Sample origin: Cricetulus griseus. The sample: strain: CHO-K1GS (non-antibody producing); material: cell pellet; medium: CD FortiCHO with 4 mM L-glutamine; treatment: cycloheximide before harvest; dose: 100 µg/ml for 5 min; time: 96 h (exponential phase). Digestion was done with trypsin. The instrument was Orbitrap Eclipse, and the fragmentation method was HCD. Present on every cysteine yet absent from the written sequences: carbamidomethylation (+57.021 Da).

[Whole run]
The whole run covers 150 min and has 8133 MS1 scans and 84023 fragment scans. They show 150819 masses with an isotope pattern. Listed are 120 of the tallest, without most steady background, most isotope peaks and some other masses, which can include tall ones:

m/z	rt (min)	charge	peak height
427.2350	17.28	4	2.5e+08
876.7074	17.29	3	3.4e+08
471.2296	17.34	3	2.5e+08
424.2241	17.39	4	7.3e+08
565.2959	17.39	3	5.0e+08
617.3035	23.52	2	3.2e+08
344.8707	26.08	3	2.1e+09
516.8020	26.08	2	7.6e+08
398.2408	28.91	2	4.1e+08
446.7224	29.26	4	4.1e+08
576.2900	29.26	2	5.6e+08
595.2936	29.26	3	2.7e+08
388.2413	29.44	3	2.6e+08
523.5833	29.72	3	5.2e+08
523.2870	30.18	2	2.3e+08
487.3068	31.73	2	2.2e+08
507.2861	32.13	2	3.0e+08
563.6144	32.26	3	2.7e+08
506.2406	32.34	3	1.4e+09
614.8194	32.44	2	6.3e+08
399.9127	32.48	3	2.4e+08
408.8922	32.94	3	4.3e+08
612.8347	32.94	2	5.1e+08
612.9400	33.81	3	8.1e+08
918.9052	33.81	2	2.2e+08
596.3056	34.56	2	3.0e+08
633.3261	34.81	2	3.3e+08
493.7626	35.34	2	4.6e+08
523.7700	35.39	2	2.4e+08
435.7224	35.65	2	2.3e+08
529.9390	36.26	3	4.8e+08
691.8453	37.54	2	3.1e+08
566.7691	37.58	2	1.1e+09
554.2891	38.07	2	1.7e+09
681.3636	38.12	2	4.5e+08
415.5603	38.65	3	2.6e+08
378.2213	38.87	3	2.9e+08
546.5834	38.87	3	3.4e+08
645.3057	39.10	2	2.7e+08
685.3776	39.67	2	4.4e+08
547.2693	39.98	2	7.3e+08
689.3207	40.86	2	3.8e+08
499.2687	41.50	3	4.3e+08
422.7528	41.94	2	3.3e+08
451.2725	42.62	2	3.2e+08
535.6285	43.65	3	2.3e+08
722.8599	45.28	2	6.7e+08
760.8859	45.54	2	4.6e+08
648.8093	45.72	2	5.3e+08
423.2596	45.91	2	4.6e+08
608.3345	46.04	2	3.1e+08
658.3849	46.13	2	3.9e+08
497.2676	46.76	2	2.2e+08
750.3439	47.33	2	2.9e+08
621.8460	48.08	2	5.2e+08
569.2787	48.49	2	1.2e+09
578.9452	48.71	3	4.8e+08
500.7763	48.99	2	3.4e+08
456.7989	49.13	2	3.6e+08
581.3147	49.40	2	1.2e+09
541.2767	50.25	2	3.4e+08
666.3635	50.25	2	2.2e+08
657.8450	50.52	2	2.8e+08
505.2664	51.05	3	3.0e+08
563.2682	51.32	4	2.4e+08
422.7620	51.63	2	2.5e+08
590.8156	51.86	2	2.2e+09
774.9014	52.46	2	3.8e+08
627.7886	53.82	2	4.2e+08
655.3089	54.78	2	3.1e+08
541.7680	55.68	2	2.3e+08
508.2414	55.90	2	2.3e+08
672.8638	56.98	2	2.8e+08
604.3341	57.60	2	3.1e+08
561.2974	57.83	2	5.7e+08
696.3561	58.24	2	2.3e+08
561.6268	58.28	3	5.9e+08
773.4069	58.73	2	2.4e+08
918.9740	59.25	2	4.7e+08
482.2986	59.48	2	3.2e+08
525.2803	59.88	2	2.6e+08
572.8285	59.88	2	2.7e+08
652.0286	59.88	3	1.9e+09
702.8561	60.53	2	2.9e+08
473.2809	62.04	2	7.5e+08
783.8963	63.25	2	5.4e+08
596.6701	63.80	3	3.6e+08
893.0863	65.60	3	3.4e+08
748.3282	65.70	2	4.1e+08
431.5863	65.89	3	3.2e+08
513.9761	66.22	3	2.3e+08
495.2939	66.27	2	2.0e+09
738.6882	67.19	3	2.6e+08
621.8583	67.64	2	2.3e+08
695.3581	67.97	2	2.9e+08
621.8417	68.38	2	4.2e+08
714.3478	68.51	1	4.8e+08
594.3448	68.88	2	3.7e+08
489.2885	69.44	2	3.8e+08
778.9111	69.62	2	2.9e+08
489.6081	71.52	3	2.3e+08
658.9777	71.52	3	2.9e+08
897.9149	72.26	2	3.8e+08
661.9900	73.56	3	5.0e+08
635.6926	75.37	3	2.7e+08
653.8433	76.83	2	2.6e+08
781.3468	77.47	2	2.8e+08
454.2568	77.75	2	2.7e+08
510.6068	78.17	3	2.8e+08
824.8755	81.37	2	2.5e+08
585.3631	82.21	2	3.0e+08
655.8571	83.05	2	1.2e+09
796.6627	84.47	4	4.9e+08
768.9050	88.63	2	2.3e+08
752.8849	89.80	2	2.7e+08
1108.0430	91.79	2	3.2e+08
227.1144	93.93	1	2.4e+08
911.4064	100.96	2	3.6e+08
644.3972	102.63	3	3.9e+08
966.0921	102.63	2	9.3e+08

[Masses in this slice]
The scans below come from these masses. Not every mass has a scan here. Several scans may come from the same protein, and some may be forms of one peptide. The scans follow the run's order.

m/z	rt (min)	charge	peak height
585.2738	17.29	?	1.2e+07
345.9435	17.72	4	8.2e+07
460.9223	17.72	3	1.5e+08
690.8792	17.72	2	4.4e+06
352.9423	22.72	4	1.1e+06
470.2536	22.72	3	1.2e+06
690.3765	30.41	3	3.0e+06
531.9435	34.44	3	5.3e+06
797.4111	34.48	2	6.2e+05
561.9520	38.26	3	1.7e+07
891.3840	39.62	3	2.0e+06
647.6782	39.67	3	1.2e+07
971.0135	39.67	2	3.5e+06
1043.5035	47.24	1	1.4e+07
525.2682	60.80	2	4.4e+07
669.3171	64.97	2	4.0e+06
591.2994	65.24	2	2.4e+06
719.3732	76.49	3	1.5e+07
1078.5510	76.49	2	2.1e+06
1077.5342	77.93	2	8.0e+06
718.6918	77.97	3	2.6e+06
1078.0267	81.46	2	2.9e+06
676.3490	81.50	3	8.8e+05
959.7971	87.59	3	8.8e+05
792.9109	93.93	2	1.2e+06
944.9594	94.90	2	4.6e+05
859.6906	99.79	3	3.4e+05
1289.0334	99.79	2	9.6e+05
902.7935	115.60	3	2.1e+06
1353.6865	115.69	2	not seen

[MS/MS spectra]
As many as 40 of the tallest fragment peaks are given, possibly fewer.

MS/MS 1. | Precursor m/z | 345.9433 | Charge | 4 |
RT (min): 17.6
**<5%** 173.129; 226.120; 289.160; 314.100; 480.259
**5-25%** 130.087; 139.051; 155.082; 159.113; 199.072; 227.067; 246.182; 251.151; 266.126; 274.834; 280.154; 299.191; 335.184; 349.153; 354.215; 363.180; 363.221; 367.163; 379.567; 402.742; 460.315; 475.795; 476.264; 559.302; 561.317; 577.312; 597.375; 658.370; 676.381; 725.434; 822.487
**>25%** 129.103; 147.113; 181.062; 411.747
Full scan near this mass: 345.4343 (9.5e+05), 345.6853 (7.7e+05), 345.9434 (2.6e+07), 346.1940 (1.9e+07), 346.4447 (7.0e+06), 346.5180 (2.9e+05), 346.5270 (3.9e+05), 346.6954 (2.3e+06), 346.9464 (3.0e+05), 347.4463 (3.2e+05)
ID: EDSVKPGAHLTVK
Chance of being right: 0.99
Protein: Heterogeneous nuclear ribonucleoprotein A3 (Hnrnpa3, A0A8C2LP26)
Annotation: 129.103: y1-H2O | 130.087: y1-NH3 | 147.113: y1 | 155.082: internal PG | 226.120: internal PGA | 227.067: b2-H2O | 246.182: y2 | 251.151: internal HL | 266.126: internal GAH | 274.834: y8+++ | 299.191: y5++ | 314.100: b3-H2O | 354.215: y7-H2O++ | 363.180: internal PGAH | 363.221: y7++ | 379.567: y11+++ | 402.742: y8-H2O++ | 411.747: y8++ | 460.315: y4 | 475.795: y9++ | 476.264: internal PGAHL | 577.312: internal PGAHLT | 597.375: y5 | 725.434: y7 | 822.487: y8

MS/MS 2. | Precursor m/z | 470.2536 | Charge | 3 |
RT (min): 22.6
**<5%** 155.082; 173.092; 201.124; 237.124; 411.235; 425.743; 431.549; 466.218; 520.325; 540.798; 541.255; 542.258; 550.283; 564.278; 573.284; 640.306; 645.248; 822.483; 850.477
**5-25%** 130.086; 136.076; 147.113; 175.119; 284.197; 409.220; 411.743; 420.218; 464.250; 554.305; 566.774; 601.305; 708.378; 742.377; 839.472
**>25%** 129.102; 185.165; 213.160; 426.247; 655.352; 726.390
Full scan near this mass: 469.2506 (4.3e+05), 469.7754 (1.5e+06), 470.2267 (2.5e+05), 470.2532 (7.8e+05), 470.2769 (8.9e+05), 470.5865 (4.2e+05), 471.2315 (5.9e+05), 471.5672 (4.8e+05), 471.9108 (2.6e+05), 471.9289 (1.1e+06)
ID: no reliable match

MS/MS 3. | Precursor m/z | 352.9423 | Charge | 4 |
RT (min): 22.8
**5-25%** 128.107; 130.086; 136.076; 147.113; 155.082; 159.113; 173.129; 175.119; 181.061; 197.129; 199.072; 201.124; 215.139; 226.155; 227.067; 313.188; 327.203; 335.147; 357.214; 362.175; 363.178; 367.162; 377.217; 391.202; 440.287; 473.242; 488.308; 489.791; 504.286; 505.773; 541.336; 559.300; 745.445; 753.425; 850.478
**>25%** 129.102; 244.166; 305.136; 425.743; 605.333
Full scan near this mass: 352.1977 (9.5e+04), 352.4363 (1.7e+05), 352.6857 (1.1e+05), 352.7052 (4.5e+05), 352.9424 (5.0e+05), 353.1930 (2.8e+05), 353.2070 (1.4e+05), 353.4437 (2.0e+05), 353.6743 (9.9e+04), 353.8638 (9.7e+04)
Relative to scan 1, the neutral mass is about 28.00 Da heavier. The peaks in common include scan 1's y1. Shifted by that mass, divided by the ion's charge: that scan's y4 to 488.308, y5++ to 313.188, y7 to 753.425, y7++ to 377.217, y8 to 850.478.
ID: EDSVKPGAHLT[Formyl]VK
Chance of being right: 0.85
Competing matches: something else (prob. 0.15)
Protein: Heterogeneous nuclear ribonucleoprotein A3 (Hnrnpa3, A0A8C2LP26)
Annotation: 129.102: y1-H2O | 130.086: y1-NH3 | 147.113: y1 | 227.067: b2-H2O | 313.188: y5++ | 357.214: y3-H2O | 363.178: internal PGAH | 377.217: y7++ | 425.743: y8++ | 488.308: y4 | 489.791: y9++ | 753.425: y7 | 850.478: y8

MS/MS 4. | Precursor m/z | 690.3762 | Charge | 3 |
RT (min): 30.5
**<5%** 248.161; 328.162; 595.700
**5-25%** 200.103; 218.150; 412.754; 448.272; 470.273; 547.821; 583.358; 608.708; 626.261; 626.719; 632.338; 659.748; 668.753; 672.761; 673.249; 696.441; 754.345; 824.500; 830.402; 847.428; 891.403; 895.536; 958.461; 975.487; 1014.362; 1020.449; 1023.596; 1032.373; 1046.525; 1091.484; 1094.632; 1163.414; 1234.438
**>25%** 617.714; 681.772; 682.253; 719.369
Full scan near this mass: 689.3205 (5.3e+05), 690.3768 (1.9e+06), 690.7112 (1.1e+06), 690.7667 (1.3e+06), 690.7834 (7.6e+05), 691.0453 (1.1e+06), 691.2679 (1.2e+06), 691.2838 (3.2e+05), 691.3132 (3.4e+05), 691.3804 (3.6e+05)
ID: KAAAQLLQAQAQQSGAQQTK
Chance of being right: 0.99
Protein: Septin (Septin11, A0A9J7J874)
Annotation: 248.161: y2 | 328.162: internal QAQ | 412.754: b8++ | 448.272: b9++ | 470.273: b5 | 547.821: b11++ | 583.358: b6 | 632.338: y6 | 696.441: b7 | 719.369: y7 | 824.500: b8 | 830.402: y8-NH3 | 847.428: y8 | 895.536: b9 | 958.461: y9-NH3 | 975.487: y9 | 1023.596: b10 | 1046.525: y10 | 1094.632: b11

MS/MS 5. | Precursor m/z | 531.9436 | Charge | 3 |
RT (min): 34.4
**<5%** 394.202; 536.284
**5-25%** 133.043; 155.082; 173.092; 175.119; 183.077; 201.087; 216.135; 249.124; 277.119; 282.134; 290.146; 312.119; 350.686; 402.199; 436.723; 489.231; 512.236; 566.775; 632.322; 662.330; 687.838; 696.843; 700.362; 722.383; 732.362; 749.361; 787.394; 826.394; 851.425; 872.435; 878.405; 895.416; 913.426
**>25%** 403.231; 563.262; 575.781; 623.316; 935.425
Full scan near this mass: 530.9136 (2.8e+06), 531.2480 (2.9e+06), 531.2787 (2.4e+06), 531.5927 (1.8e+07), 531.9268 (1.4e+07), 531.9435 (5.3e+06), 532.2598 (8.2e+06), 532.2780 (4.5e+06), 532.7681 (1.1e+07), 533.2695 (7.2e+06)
ID: KKDLEEEVSNFQK
Chance of being right: 0.90
Protein: Septin (Septin11, A0A9J7J874)
Annotation: 436.723: b7++ | 536.284: y4 | 623.316: y5 | 722.383: y6 | 851.425: y7 | 872.435: b7

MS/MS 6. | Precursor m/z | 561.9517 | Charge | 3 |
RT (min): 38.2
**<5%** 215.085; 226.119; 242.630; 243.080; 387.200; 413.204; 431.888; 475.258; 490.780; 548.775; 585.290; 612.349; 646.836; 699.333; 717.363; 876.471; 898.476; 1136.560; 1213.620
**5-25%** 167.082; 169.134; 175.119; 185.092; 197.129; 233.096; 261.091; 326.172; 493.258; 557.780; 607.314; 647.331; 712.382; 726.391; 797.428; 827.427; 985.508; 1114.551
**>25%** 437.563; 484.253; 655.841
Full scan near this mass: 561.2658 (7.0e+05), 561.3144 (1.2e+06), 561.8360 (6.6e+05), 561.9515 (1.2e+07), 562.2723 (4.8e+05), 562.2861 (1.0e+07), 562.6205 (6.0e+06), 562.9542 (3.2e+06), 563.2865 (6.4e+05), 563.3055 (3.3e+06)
ID: EMLPVESTANKPPDR
Chance of being right: 0.99
Protein: Guanine nucleotide-binding protein-like 3 (Gnl3, A0A3L7GUZ0)
Annotation: 169.134: internal PV-CO | 175.119: y1 | 197.129: internal PV | 233.096: a2 | 242.630: y4++ | 243.080: b2-H2O | 261.091: b2 | 326.172: internal PVE | 387.200: y3 | 413.204: internal PVES | 437.563: y12+++ | 475.258: y13+++ | 484.253: y4 | 493.258: y9++ | 548.775: y10-H2O++ | 557.780: y10++ | 585.290: internal PVESTA | 607.314: y11++ | 612.349: y5 | 646.836: y12-H2O++ | 647.331: y12-NH3++ | 655.841: y12++ | 712.382: y13++ | 726.391: y6 | 797.428: y7 | 898.476: y8 | 985.508: y9 | 1114.551: y10 | 1213.620: y11

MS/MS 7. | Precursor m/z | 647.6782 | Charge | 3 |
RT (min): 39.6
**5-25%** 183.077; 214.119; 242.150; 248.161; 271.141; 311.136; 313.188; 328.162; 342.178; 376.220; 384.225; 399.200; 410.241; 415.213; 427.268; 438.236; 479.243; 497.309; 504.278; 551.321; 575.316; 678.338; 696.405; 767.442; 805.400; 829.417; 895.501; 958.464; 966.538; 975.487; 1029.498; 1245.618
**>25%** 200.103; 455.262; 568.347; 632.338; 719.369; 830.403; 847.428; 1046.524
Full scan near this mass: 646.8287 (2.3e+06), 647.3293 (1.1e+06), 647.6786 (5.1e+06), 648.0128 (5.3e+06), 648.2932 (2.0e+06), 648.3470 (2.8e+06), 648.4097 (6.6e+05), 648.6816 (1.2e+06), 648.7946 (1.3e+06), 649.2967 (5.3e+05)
Compared with scan 4, the neutral mass is about 128.09 Da lighter. Shared peaks include scan 4's y2, y6, y7, y8, y9 and y10. Moved by the same mass: that scan's b5 to 342.178 (b4 here), b6 to 455.262 (b5 here), b7 to 568.347 (b6 here), b8 to 696.405 (b7 here), b9 to 767.442 (b8 here).
ID: AAAQLLQAQAQQSGAQQTK
Chance of being right: 0.99
Protein: Septin (Septin11, A0A9J7J874)
Annotation: 200.103: internal AQ | 214.119: b3 | 242.150: internal QL | 248.161: y2 | 271.141: internal AAQ | 313.188: internal AQL | 328.162: internal QAQ | 342.178: b4 | 376.220: y3 | 384.225: internal AAQL | 399.200: internal QAQA | 415.213: y8-H2O++ | 427.268: a5 | 438.236: b5-NH3 | 455.262: b5 | 479.243: y9-H2O++ | 504.278: y4 | 551.321: b6-NH3 | 568.347: b6 | 575.316: y5 | 632.338: y6 | 678.338: y13-H2O++ | 696.405: b7 | 719.369: y7 | 767.442: b8 | 829.417: y8-H2O | 830.403: y8-NH3 | 847.428: y8 | 895.501: b9 | 958.464: y9-NH3 | 966.538: b10 | 975.487: y9 | 1029.498: y10-NH3 | 1046.524: y10 | 1245.618: y12

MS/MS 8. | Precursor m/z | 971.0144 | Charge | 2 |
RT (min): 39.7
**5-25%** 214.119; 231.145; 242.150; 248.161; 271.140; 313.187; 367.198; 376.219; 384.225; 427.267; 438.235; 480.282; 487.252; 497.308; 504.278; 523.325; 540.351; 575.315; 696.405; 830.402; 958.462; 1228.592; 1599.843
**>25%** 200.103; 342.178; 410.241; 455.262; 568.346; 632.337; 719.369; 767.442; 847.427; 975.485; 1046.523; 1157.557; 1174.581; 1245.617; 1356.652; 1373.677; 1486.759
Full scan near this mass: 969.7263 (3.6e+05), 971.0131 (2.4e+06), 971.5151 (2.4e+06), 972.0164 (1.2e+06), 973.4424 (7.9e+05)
The same neutral mass as scan 7, at another charge and at about the same time. The peaks in common include scan 7's y4, y5, y6, y7, y8, y9, y10 and y12.
ID: AAAQLLQAQAQQSGAQQTK
Chance of being right: 0.99
Protein: Septin (Septin11, A0A9J7J874)
Annotation: 200.103: internal AQ | 214.119: b3 | 242.150: internal QL | 248.161: y2 | 271.140: internal AAQ | 313.187: internal AQL | 342.178: b4 | 376.219: y3 | 384.225: internal AAQL | 427.267: a5 | 438.235: b5-NH3 | 455.262: b5 | 487.252: y4-NH3 | 504.278: y4 | 540.351: a6 | 568.346: b6 | 575.315: y5 | 632.337: y6 | 696.405: b7 | 719.369: y7 | 767.442: b8 | 830.402: y8-NH3 | 847.427: y8 | 958.462: y9-NH3 | 975.485: y9 | 1046.523: y10 | 1157.557: y11-NH3 | 1174.581: y11 | 1228.592: y12-NH3 | 1245.617: y12 | 1356.652: y13-NH3 | 1373.677: y13 | 1486.759: y14 | 1599.843: y15

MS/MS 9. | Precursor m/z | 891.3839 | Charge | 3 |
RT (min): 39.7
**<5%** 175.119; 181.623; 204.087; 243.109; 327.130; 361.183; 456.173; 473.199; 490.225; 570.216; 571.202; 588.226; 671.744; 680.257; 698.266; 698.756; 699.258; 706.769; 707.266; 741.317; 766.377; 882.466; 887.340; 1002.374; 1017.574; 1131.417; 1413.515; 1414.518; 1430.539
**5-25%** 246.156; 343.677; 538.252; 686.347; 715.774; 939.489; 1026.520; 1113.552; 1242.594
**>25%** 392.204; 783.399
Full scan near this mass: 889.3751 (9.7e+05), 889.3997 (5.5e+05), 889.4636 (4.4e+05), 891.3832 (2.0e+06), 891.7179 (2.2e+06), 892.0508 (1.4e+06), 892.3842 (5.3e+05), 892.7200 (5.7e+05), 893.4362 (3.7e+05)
ID: QNTEDQGNDENNAESSGVPPVEDAR
Chance of being right: 0.99
Protein: Guanine nucleotide-binding protein-like 3 (Gnl3, A0A3L7GUZ0)
Annotation: 175.119: y1 | 243.109: b2 | 246.156: y2 | 327.130: b3-NH3 | 343.677: y6++ | 361.183: y3 | 392.204: y7++ | 456.173: b4-NH3 | 473.199: b4 | 490.225: y4 | 538.252: internal PPVED | 570.216: b5-H2O | 571.202: b5-NH3 | 588.226: b5 | 686.347: y6 | 699.258: b6-NH3 | 766.377: y7-NH3 | 783.399: y7 | 882.466: y8 | 939.489: y9 | 1002.374: b9 | 1026.520: y10 | 1113.552: y11 | 1131.417: b10 | 1242.594: y12 | 1413.515: b13-NH3 | 1414.518: b13-NH3 isotope | 1430.539: b13

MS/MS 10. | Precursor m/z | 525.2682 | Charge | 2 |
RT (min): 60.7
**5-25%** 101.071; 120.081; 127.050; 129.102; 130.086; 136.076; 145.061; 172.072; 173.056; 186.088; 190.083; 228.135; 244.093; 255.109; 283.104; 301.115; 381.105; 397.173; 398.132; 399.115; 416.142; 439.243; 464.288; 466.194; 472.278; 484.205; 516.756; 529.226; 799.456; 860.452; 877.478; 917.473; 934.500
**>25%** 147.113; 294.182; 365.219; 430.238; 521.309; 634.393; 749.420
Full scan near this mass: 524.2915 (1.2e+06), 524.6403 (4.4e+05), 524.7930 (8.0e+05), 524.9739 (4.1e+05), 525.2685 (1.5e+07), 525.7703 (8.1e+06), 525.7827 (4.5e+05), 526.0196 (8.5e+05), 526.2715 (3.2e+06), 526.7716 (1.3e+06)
ID: KSEENPAFK
Chance of being right: 0.30
Competing matches: something else (prob. 0.70)
Protein: Eukaryotic translation initiation factor 4B (I79_007120, G3H9P0), if the peptide is right
Annotation: 120.081: imm F | 129.102: y1-H2O | 130.086: y1-NH3 | 147.113: y1 | 294.182: y2 | 365.219: y3 | 516.756: precursor-NH3++

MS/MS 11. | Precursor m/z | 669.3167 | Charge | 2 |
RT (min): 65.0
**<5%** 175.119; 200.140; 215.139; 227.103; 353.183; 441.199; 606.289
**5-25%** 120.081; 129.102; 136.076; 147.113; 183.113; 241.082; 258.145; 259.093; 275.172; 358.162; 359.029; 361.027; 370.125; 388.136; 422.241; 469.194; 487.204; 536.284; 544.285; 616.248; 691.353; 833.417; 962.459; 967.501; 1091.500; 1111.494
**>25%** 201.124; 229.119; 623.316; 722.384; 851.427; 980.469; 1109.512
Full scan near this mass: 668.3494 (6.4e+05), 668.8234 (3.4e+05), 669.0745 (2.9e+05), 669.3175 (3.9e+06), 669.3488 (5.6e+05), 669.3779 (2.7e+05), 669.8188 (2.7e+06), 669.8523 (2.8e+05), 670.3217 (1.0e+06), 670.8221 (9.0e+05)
Relative to scan 5, the neutral mass is about 256.19 Da lighter. Shared peaks include scan 5's y4, y5, y6 and y7. Shifted by that mass: that scan's b7 to 616.248 (b5 here).
ID: DLEEEVSNFQK
Chance of being right: 0.99
Protein: Septin (Septin11, A0A9J7J874)
Annotation: 120.081: imm F | 129.102: y1-H2O | 147.113: y1 | 201.124: a2 | 229.119: b2 | 241.082: internal EE-H2O | 258.145: y2-NH3 | 259.093: internal EE | 275.172: y2 | 353.183: y6-NH3++ | 358.162: b3 | 370.125: internal EEE-H2O | 388.136: internal EEE | 422.241: y3 | 469.194: b4-H2O | 487.204: b4 | 536.284: y4 | 606.289: y5-NH3 | 616.248: b5 | 623.316: y5 | 722.384: y6 | 833.417: y7-H2O | 851.427: y7 | 962.459: y8-H2O | 980.469: y8 | 1091.500: y9-H2O | 1109.512: y9

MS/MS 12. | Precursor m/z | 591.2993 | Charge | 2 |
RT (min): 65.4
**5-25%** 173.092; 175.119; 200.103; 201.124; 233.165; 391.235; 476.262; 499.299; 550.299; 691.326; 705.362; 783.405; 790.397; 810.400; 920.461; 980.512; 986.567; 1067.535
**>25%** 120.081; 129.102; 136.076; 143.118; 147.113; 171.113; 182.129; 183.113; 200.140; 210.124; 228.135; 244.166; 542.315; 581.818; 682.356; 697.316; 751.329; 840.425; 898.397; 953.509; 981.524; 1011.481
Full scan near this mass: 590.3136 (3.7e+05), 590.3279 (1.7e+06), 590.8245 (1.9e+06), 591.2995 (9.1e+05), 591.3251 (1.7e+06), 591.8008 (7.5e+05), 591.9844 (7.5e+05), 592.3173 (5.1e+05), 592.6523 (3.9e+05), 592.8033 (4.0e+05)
ID: AVLFCLSEDK
Chance of being right: 0.90
Annotation: 120.081: imm F | 129.102: y1-H2O | 143.118: a2 | 147.113: y1 | 171.113: b2 | 751.329: y6 | 898.397: y7 | 920.461: b8 | 1011.481: y8
Another precursor seems to contribute: QVIGTGSFFPK, 2+, precursor 590.82. Ions: 228.135: b2 | 244.166: y2 | 391.235: y3 | 682.356: y6 | 783.405: y7 | 840.425: y8 | 953.509: y9

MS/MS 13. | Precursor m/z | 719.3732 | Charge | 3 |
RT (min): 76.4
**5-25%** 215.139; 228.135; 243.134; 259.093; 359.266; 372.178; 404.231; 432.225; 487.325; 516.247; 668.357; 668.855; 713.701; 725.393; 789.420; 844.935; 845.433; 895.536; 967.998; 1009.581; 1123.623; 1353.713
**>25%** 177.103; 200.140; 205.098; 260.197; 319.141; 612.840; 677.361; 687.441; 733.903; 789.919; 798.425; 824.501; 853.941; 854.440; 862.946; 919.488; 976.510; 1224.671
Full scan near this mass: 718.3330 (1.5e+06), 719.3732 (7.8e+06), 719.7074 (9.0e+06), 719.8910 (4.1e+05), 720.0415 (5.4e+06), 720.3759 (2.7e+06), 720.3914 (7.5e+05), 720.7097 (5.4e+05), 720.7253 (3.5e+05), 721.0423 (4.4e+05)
ID: GFNLEELETNNAHSIQVLK
Chance of being right: 0.99
Protein: Guanine nucleotide-binding protein-like 3 (Gnl3, A0A3L7GUZ0)
Annotation: 177.103: a2 | 200.140: internal NL-CO | 205.098: b2 | 215.139: internal LE-CO | 228.135: internal NL | 243.134: internal LE | 259.093: internal EE | 260.197: y2 | 319.141: b3 | 359.266: y3 | 372.178: internal LEE | 404.231: a4 | 432.225: b4 | 487.325: y4 | 612.840: y11++ | 668.357: y12-H2O++ | 668.855: y12-NH3++ | 677.361: y12++ | 687.441: y6 | 713.701: precursor-NH3+++ | 725.393: y13-NH3++ | 733.903: y13++ | 789.420: y14-H2O++ | 789.919: y14-NH3++ | 798.425: y14++ | 824.501: y7 | 853.941: y15-H2O++ | 854.440: y15-NH3++ | 862.946: y15++ | 895.536: y8 | 919.488: y16++ | 967.998: y17-NH3++ | 976.510: y17++ | 1009.581: y9 | 1123.623: y10 | 1224.671: y11 | 1353.713: y12

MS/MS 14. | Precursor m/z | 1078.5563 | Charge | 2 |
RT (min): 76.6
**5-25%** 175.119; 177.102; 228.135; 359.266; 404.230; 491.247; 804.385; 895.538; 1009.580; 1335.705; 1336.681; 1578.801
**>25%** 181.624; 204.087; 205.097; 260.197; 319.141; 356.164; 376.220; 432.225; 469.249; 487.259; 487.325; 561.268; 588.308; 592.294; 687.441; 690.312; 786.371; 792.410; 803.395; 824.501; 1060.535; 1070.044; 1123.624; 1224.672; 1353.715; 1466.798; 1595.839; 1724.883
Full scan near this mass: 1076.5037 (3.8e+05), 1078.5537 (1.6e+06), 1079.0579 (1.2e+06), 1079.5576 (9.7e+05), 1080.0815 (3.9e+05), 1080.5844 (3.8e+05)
Same neutral mass as scan 13, in a different charge state and at about the same time. The peaks in common include scan 13's y4, y6, y7, y8, y9, y10, y11 and y12.
ID: GFNLEELETNNAHSIQVLK
Chance of being right: 0.99
Protein: Guanine nucleotide-binding protein-like 3 (Gnl3, A0A3L7GUZ0)
Annotation: 177.102: a2 | 205.097: b2 | 228.135: internal NL | 260.197: y2 | 319.141: b3 | 359.266: y3 | 404.230: a4 | 432.225: b4 | 487.325: y4 | 561.268: b5 | 687.441: y6 | 690.312: b6 | 786.371: b7-NH3 | 803.395: b7 | 824.501: y7 | 895.538: y8 | 1009.580: y9 | 1070.044: precursor-NH3++ | 1123.624: y10 | 1224.672: y11 | 1335.705: y12-H2O | 1336.681: y12-NH3 | 1353.715: y12 | 1466.798: y13 | 1578.801: y14-NH3 | 1595.839: y14 | 1724.883: y15

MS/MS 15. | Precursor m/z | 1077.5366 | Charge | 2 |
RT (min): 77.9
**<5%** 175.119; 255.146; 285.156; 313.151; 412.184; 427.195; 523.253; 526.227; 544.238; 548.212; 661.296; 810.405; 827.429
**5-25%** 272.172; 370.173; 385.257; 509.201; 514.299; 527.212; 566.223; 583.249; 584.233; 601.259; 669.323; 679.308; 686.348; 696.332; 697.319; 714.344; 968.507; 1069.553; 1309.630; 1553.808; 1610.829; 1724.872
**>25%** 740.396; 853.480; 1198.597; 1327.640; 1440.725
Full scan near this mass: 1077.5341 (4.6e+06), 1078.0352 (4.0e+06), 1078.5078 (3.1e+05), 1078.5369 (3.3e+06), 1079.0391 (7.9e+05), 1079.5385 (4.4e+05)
ID: SSGPTNGIIEETDIPEELPR
Chance of being right: 0.99
Protein: Guanine nucleotide-binding protein-like 3 (Gnl3, A0A3L7GUZ0)
Annotation: 175.119: y1 | 255.146: y2-NH3 | 272.172: y2 | 285.156: internal NGI | 313.151: internal PTN | 370.173: internal GPTN | 385.257: y3 | 412.184: b5-H2O | 514.299: y4 | 526.227: b6-H2O | 527.212: b6-NH3 | 544.238: b6 | 583.249: b7-H2O | 584.233: b7-NH3 | 601.259: b7 | 686.348: a8 | 696.332: b8-H2O | 697.319: b8-NH3 | 714.344: b8 | 740.396: y6 | 810.405: b9-NH3 | 827.429: b9 | 853.480: y7 | 968.507: y8 | 1069.553: y9 | 1198.597: y10 | 1309.630: y11-H2O | 1327.640: y11 | 1440.725: y12 | 1553.808: y13 | 1610.829: y14 | 1724.872: y15

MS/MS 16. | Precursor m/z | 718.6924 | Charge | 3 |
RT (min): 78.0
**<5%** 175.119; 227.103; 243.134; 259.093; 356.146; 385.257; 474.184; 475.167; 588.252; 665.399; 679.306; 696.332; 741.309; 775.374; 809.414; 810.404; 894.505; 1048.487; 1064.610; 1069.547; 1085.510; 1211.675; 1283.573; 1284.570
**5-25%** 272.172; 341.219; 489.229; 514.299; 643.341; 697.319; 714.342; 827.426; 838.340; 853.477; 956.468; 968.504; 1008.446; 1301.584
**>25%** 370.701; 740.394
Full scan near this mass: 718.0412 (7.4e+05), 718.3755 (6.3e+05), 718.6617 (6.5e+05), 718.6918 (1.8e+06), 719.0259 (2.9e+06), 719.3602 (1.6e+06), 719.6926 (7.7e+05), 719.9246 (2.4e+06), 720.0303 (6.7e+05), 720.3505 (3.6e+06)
The same neutral mass as scan 15, at another charge and at about the same time. Recurring here: scan 15's y1, y2, y3, y4, y6, y7, y8 and y9.
ID: SSGPTNGIIEETDIPEELPR
Chance of being right: 0.99
Protein: Guanine nucleotide-binding protein-like 3 (Gnl3, A0A3L7GUZ0)
Annotation: 175.119: y1 | 227.103: internal PE | 243.134: internal IE | 259.093: internal EE | 272.172: y2 | 356.146: internal PEE | 370.701: y6++ | 385.257: y3 | 475.167: internal EETD | 514.299: y4 | 643.341: y5 | 696.332: b8-H2O | 697.319: b8-NH3 | 714.342: b8 | 740.394: y6 | 809.414: b9-H2O | 810.404: b9-NH3 | 827.426: b9 | 853.477: y7 | 956.468: b10 | 968.504: y8 | 1069.547: y9 | 1085.510: b11 | 1283.573: b13-H2O | 1284.570: b13-NH3 | 1301.584: b13
Another precursor seems to contribute: DAHLPPGSMAAVGLSWEECK, 3+, precursor 719.01. Ions: 775.374: b8 | 838.340: y6 | 1008.446: y8 | 1048.487: b11

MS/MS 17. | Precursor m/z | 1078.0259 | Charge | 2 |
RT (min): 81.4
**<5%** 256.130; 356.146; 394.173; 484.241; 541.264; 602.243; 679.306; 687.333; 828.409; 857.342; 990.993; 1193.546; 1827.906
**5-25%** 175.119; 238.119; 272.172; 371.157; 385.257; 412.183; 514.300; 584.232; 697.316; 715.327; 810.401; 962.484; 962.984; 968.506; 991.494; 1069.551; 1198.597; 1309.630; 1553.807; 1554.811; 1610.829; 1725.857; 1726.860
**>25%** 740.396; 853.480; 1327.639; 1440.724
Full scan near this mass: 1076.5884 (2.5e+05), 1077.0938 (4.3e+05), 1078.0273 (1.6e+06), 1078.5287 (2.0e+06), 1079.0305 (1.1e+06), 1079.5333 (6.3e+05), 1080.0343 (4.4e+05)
Compared with scan 15, the neutral mass is about 0.98 Da heavier. Shared peaks include that scan's y7, y8, y9, y10, y11, y12, y13 and y14. Shifted by that mass: that scan's b7 to 602.243, b8 to 715.327, b9 to 828.409, y15 to 1725.857.
ID: SSGPTN[Deamidated]GIIEETDIPEELPR
Chance of being right: 0.99
Protein: Guanine nucleotide-binding protein-like 3 (Gnl3, A0A3L7GUZ0)
Annotation: 175.119: y1 | 238.119: internal GPT-H2O | 256.130: internal GPT | 272.172: y2 | 356.146: internal PEE | 371.157: internal GPTN[Deamidated] | 385.257: y3 | 412.183: b5-H2O | 484.241: internal PTN[Deamidated]GI | 514.300: y4 | 584.232: b7-H2O | 602.243: b7 | 687.333: a8 | 697.316: b8-H2O | 715.327: b8 | 740.396: y6 | 810.401: b9-H2O | 828.409: b9 | 853.480: y7 | 962.484: y17++ | 962.984: y17++ isotope | 968.506: y8 | 990.993: y18++ | 1069.551: y9 | 1198.597: y10 | 1309.630: y11-H2O | 1327.639: y11 | 1440.724: y12 | 1553.807: y13 | 1554.811: y13 isotope | 1610.829: y14 | 1725.857: y15 | 1726.860: y15 isotope

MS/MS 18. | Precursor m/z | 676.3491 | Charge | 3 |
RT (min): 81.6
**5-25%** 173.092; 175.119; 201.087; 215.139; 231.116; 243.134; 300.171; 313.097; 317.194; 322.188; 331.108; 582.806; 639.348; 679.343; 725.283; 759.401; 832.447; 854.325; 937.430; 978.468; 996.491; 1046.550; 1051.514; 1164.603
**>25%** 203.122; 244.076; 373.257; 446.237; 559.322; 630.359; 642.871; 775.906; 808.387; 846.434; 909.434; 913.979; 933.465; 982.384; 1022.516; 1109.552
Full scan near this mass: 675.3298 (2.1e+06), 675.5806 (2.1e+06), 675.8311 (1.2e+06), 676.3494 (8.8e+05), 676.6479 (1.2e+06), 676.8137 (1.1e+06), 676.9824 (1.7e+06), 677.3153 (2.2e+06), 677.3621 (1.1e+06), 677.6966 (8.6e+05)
ID: AEYLCLIGDKEGALTAFR
Chance of being right: 0.90
Protein: 26S proteasome non-ATPase regulatory subunit 6 (Psmd6, G3HIS0)
Annotation: 173.092: a2 | 175.119: y1 | 201.087: b2 | 322.188: y2 | 582.806: y11++ | 639.348: y12++ | 775.906: y14++ | 832.447: y15++ | 913.979: y16++ | 1164.603: y11
Another precursor seems to contribute: MVSDEYEQLSSEALEAAR, 3+, precursor 676.65. Ions: 231.116: b2 | 317.194: y3 | 446.237: y4 | 559.322: y5 | 630.359: y6 | 725.283: b6 | 759.401: y7 | 846.434: y8 | 854.325: b7 | 933.465: y9 | 982.384: b8 | 1046.550: y10

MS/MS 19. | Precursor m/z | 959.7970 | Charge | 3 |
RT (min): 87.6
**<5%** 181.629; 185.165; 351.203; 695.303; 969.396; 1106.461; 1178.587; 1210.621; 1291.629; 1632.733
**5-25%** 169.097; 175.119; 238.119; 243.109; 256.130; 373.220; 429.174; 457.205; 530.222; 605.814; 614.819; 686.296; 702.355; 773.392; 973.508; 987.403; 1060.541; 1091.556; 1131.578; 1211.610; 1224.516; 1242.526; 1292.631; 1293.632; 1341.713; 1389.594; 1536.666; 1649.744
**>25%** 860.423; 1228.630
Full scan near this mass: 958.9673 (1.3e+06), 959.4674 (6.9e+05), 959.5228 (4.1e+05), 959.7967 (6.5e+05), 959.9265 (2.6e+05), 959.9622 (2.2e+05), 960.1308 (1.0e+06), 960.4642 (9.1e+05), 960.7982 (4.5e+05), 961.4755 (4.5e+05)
ID: NQGETPSGDTPGTFFLPASLSANNTPTR
Chance of being right: 0.99
Protein: Cell division cycle protein 23 homolog (A0A8C2MG62)
Annotation: 169.097: internal PA | 175.119: y1 | 238.119: internal TPG-H2O | 243.109: b2 | 256.130: internal TPG | 373.220: y3 | 429.174: b4 | 530.222: b5 | 605.814: y12-H2O++ | 614.819: y12++ | 702.355: y6 | 773.392: y7 | 860.423: y8 | 969.396: b10-H2O | 973.508: y9 | 987.403: b10 | 1060.541: y10 | 1131.578: y11 | 1210.621: y12-H2O | 1211.610: y12-NH3 | 1224.516: b13-H2O | 1228.630: y12 | 1242.526: b13 | 1341.713: y13 | 1389.594: b14 | 1536.666: b15 | 1632.733: b16-NH3 | 1649.744: b16

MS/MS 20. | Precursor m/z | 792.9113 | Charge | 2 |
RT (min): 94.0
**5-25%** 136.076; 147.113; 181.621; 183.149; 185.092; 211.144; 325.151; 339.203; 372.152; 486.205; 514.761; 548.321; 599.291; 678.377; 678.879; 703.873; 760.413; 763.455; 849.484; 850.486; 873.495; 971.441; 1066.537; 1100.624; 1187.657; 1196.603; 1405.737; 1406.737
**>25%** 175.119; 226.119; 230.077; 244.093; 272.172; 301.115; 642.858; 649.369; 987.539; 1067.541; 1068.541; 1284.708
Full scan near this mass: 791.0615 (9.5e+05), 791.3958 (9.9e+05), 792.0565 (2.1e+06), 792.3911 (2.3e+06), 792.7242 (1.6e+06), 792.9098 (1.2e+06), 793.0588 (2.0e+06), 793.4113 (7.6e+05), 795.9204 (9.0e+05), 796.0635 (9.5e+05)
ID: DNAPSLNIEELIEK
Chance of being right: 0.99
Protein: Myosin-15-like protein (H671_4g11865, A0A061I5I0)
Annotation: 147.113: y1 | 185.092: internal PS | 230.077: b2 | 301.115: b3 | 642.858: y11++ | 678.377: y12++ | 678.879: y12++ isotope | 760.413: y6 | 873.495: y7 | 987.539: y8 | 1100.624: y9 | 1187.657: y10 | 1284.708: y11
Another precursor seems to contribute: DQQPQMELPLQGCSITYIPR, 3+, precursor 792.06. Ions: 175.119: y1 | 244.093: b2 | 272.172: y2 | 372.152: b3 | 548.321: y4 | 649.369: y5 | 849.484: y7 | 1066.537: y9

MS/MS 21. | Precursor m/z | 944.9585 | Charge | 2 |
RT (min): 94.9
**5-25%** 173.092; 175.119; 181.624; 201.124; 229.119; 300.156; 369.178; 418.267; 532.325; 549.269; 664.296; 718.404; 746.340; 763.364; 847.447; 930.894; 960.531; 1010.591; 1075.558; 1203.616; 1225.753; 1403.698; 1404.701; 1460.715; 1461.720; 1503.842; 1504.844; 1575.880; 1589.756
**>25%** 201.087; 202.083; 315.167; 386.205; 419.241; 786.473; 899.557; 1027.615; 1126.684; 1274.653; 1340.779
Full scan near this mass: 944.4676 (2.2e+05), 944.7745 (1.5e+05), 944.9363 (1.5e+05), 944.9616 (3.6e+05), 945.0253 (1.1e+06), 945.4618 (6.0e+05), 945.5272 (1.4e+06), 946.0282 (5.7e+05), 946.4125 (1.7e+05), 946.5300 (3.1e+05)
ID: AEVEGEAQDIEWLPFR
Chance of being right: 0.99
Protein: Zinc finger protein 462 (Znf462, A0A8C2M4J5)
Annotation: 173.092: a2 | 175.119: y1 | 201.087: b2 | 300.156: b3 | 419.241: y3 | 532.325: y4 | 718.404: y5 | 847.447: y6 | 960.531: y7 | 1075.558: y8 | 1203.616: y9 | 1274.653: y10 | 1403.698: y11 | 1404.701: y11 isotope | 1460.715: y12 | 1461.720: y12 isotope | 1589.756: y13
Another precursor seems to contribute: SNLAYDVVQLPTGLTGIK, 2+, precursor 945.02. Ions: 202.083: b2 | 315.167: b3 | 386.205: b4 | 418.267: y4 | 549.269: b5 | 664.296: b6 | 763.364: b7 | 786.473: y8 | 899.557: y9 | 1027.615: y10 | 1126.684: y11 | 1225.753: y12 | 1340.779: y13 | 1503.842: y14

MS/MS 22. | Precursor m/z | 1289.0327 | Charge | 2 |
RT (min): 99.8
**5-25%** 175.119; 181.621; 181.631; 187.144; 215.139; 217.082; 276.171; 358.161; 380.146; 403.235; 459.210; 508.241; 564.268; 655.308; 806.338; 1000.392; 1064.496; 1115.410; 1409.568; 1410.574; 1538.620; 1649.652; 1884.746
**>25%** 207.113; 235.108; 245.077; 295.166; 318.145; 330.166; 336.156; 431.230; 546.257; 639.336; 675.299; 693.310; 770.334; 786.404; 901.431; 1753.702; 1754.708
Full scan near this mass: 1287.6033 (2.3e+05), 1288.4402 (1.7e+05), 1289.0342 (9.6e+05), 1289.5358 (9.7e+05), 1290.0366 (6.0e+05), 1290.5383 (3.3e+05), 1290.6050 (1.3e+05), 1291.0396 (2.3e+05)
ID: SFTLDEMSQEDDDYDFKTDYL
Chance of being right: 0.99
Protein: Guanine nucleotide-binding protein-like 3 (Gnl3, A0A3L7GUZ0)
Annotation: 187.144: internal TL-CO | 207.113: a2 | 215.139: internal TL | 217.082: internal TD | 235.108: b2 | 245.077: internal DE | 276.171: internal FK | 295.166: y2 | 318.145: b3-H2O | 330.166: internal TLD | 336.156: b3 | 358.161: internal LDE | 380.146: internal TDY | 431.230: b4-H2O | 459.210: internal TLDE | 508.241: internal KTDY | 546.257: b5-H2O | 564.268: b5 | 639.336: y5 | 675.299: b6-H2O | 693.310: b6 | 786.404: y6 | 806.338: b7-H2O | 901.431: y7 | 1064.496: y8 | 1409.568: y11 | 1410.574: y11 isotope | 1538.620: y12 | 1649.652: y13-NH3 | 1753.702: y14 | 1754.708: y14 isotope | 1884.746: y15

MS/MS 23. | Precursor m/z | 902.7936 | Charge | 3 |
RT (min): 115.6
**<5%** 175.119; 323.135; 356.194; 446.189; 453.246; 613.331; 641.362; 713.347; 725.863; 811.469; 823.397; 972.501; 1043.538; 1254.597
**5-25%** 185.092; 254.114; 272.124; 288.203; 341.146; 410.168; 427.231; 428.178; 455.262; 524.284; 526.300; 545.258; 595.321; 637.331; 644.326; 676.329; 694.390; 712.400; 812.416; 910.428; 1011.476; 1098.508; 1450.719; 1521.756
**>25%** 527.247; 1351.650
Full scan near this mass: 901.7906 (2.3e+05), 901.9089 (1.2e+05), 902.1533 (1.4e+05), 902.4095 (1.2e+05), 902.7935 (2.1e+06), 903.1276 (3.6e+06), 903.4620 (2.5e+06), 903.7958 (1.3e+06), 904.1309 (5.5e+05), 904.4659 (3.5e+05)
ID: [Acetyl]-AASSSVVSVAAAAAAVPGVSTSADFSDLR
Chance of being right: 0.99
Protein: Cell division cycle protein 23 homolog (A0A8C2MG62)
Annotation: 175.119: y1 | 185.092: b2 | 254.114: b3-H2O | 272.124: b3 | 288.203: y2 | 341.146: b4-H2O | 428.178: b5-H2O | 446.189: b5 | 527.247: b6-H2O | 545.258: b6 | 637.331: y5 | 644.326: b7 | 676.329: y13++ | 713.347: b8-H2O | 725.863: y14++ | 812.416: b9-H2O | 823.397: y7 | 910.428: y8 | 972.501: b11 | 1011.476: y9 | 1043.538: b12 | 1098.508: y10 | 1254.597: y12 | 1351.650: y13 | 1450.719: y14 | 1521.756: y15

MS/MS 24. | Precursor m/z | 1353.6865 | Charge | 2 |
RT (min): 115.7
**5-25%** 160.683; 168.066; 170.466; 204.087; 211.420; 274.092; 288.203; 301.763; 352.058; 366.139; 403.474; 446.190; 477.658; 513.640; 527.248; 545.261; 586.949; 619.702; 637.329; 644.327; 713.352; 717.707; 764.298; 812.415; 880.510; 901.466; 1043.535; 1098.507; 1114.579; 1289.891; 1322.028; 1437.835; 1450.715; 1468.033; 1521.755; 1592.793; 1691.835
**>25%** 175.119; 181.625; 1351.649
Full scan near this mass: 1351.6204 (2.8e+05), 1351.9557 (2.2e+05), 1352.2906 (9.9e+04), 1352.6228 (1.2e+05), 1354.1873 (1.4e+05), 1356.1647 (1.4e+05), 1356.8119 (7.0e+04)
The same neutral mass as scan 23, in a different charge state and at about the same time. The peaks in common include scan 23's b12, y1, y2, y5, y10, y13, y14 and y15.
ID: [Acetyl]-AASSSVVSVAAAAAAVPGVSTSADFSDLR
Chance of being right: 0.90
Protein: Cell division cycle protein 23 homolog (A0A8C2MG62)
Annotation: 175.119: y1 | 288.203: y2 | 446.190: b5 | 527.248: b6-H2O | 545.261: b6 | 637.329: y5 | 644.327: b7 | 713.352: b8-H2O | 812.415: b9-H2O | 901.466: b10 | 1043.535: b12 | 1098.507: y10 | 1114.579: b13 | 1351.649: y13 | 1450.715: y14 | 1521.755: y15 | 1592.793: y16

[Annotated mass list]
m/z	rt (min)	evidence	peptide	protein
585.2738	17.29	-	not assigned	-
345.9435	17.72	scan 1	EDSVKPGAHLTVK	Hnrnpa3
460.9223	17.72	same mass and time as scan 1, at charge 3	EDSVKPGAHLTVK	Hnrnpa3
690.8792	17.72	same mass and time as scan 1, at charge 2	EDSVKPGAHLTVK	Hnrnpa3
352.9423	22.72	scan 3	EDSVKPGAHLT[Formyl]VK	Hnrnpa3
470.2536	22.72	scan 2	not assigned	-
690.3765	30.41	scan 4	KAAAQLLQAQAQQSGAQQTK	Septin11
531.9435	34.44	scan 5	KKDLEEEVSNFQK	Septin11
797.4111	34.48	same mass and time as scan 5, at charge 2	KKDLEEEVSNFQK	Septin11
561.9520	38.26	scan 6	EMLPVESTANKPPDR	Gnl3
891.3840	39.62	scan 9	QNTEDQGNDENNAESSGVPPVEDAR	Gnl3
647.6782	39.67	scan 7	AAAQLLQAQAQQSGAQQTK	Septin11
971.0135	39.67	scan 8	AAAQLLQAQAQQSGAQQTK	Septin11
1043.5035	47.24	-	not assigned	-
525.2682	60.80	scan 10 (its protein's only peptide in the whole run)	KSEENPAFK (only a guess)	Eukaryotic translation initiation factor 4B (G3H9P0), if the peptide is right (rests on one peptide)
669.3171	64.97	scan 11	DLEEEVSNFQK	Septin11
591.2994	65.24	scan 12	AVLFCLSEDK	-
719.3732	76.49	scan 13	GFNLEELETNNAHSIQVLK	Gnl3
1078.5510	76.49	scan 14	GFNLEELETNNAHSIQVLK	Gnl3
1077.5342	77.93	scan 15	SSGPTNGIIEETDIPEELPR	Gnl3
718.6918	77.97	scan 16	SSGPTNGIIEETDIPEELPR	Gnl3
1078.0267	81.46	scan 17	SSGPTN[Deamidated]GIIEETDIPEELPR	Gnl3
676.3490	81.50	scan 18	AEYLCLIGDKEGALTAFR	Psmd6
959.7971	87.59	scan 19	NQGETPSGDTPGTFFLPASLSANNTPTR	Cell division cycle protein 23 homolog (A0A8C2MG62)
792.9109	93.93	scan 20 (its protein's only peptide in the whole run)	DNAPSLNIEELIEK	Myosin-15-like protein (A0A061I5I0) (rests on one peptide)
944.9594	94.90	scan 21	AEVEGEAQDIEWLPFR	Znf462
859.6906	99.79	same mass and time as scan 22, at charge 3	SFTLDEMSQEDDDYDFKTDYL	Gnl3
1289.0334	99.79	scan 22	SFTLDEMSQEDDDYDFKTDYL	Gnl3
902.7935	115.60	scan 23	[Acetyl]-AASSSVVSVAAAAAAVPGVSTSADFSDLR	Cell division cycle protein 23 homolog (A0A8C2MG62)
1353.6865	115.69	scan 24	[Acetyl]-AASSSVVSVAAAAAAVPGVSTSADFSDLR	Cell division cycle protein 23 homolog (A0A8C2MG62)

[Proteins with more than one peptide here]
- Scans 4, 5, 7, 8 and 11: 4 peptides of Septin (Septin11, A0A9J7J874). These scans cover residues 387-399 and 401-420 of its 464 residues.
- Scans 6, 9, 13, 14, 15, 16, 17 and 22: 5 peptides of Guanine nucleotide-binding protein-like 3 (Gnl3, A0A3L7GUZ0). These scans cover residues 420-438, 450-469 and 475-535 of its 535 residues.
- Scans 19, 23 and 24: 2 peptides of Cell division cycle protein 23 homolog (A0A8C2MG62). These scans cover residues 20-48 and 576-603 of its 615 residues.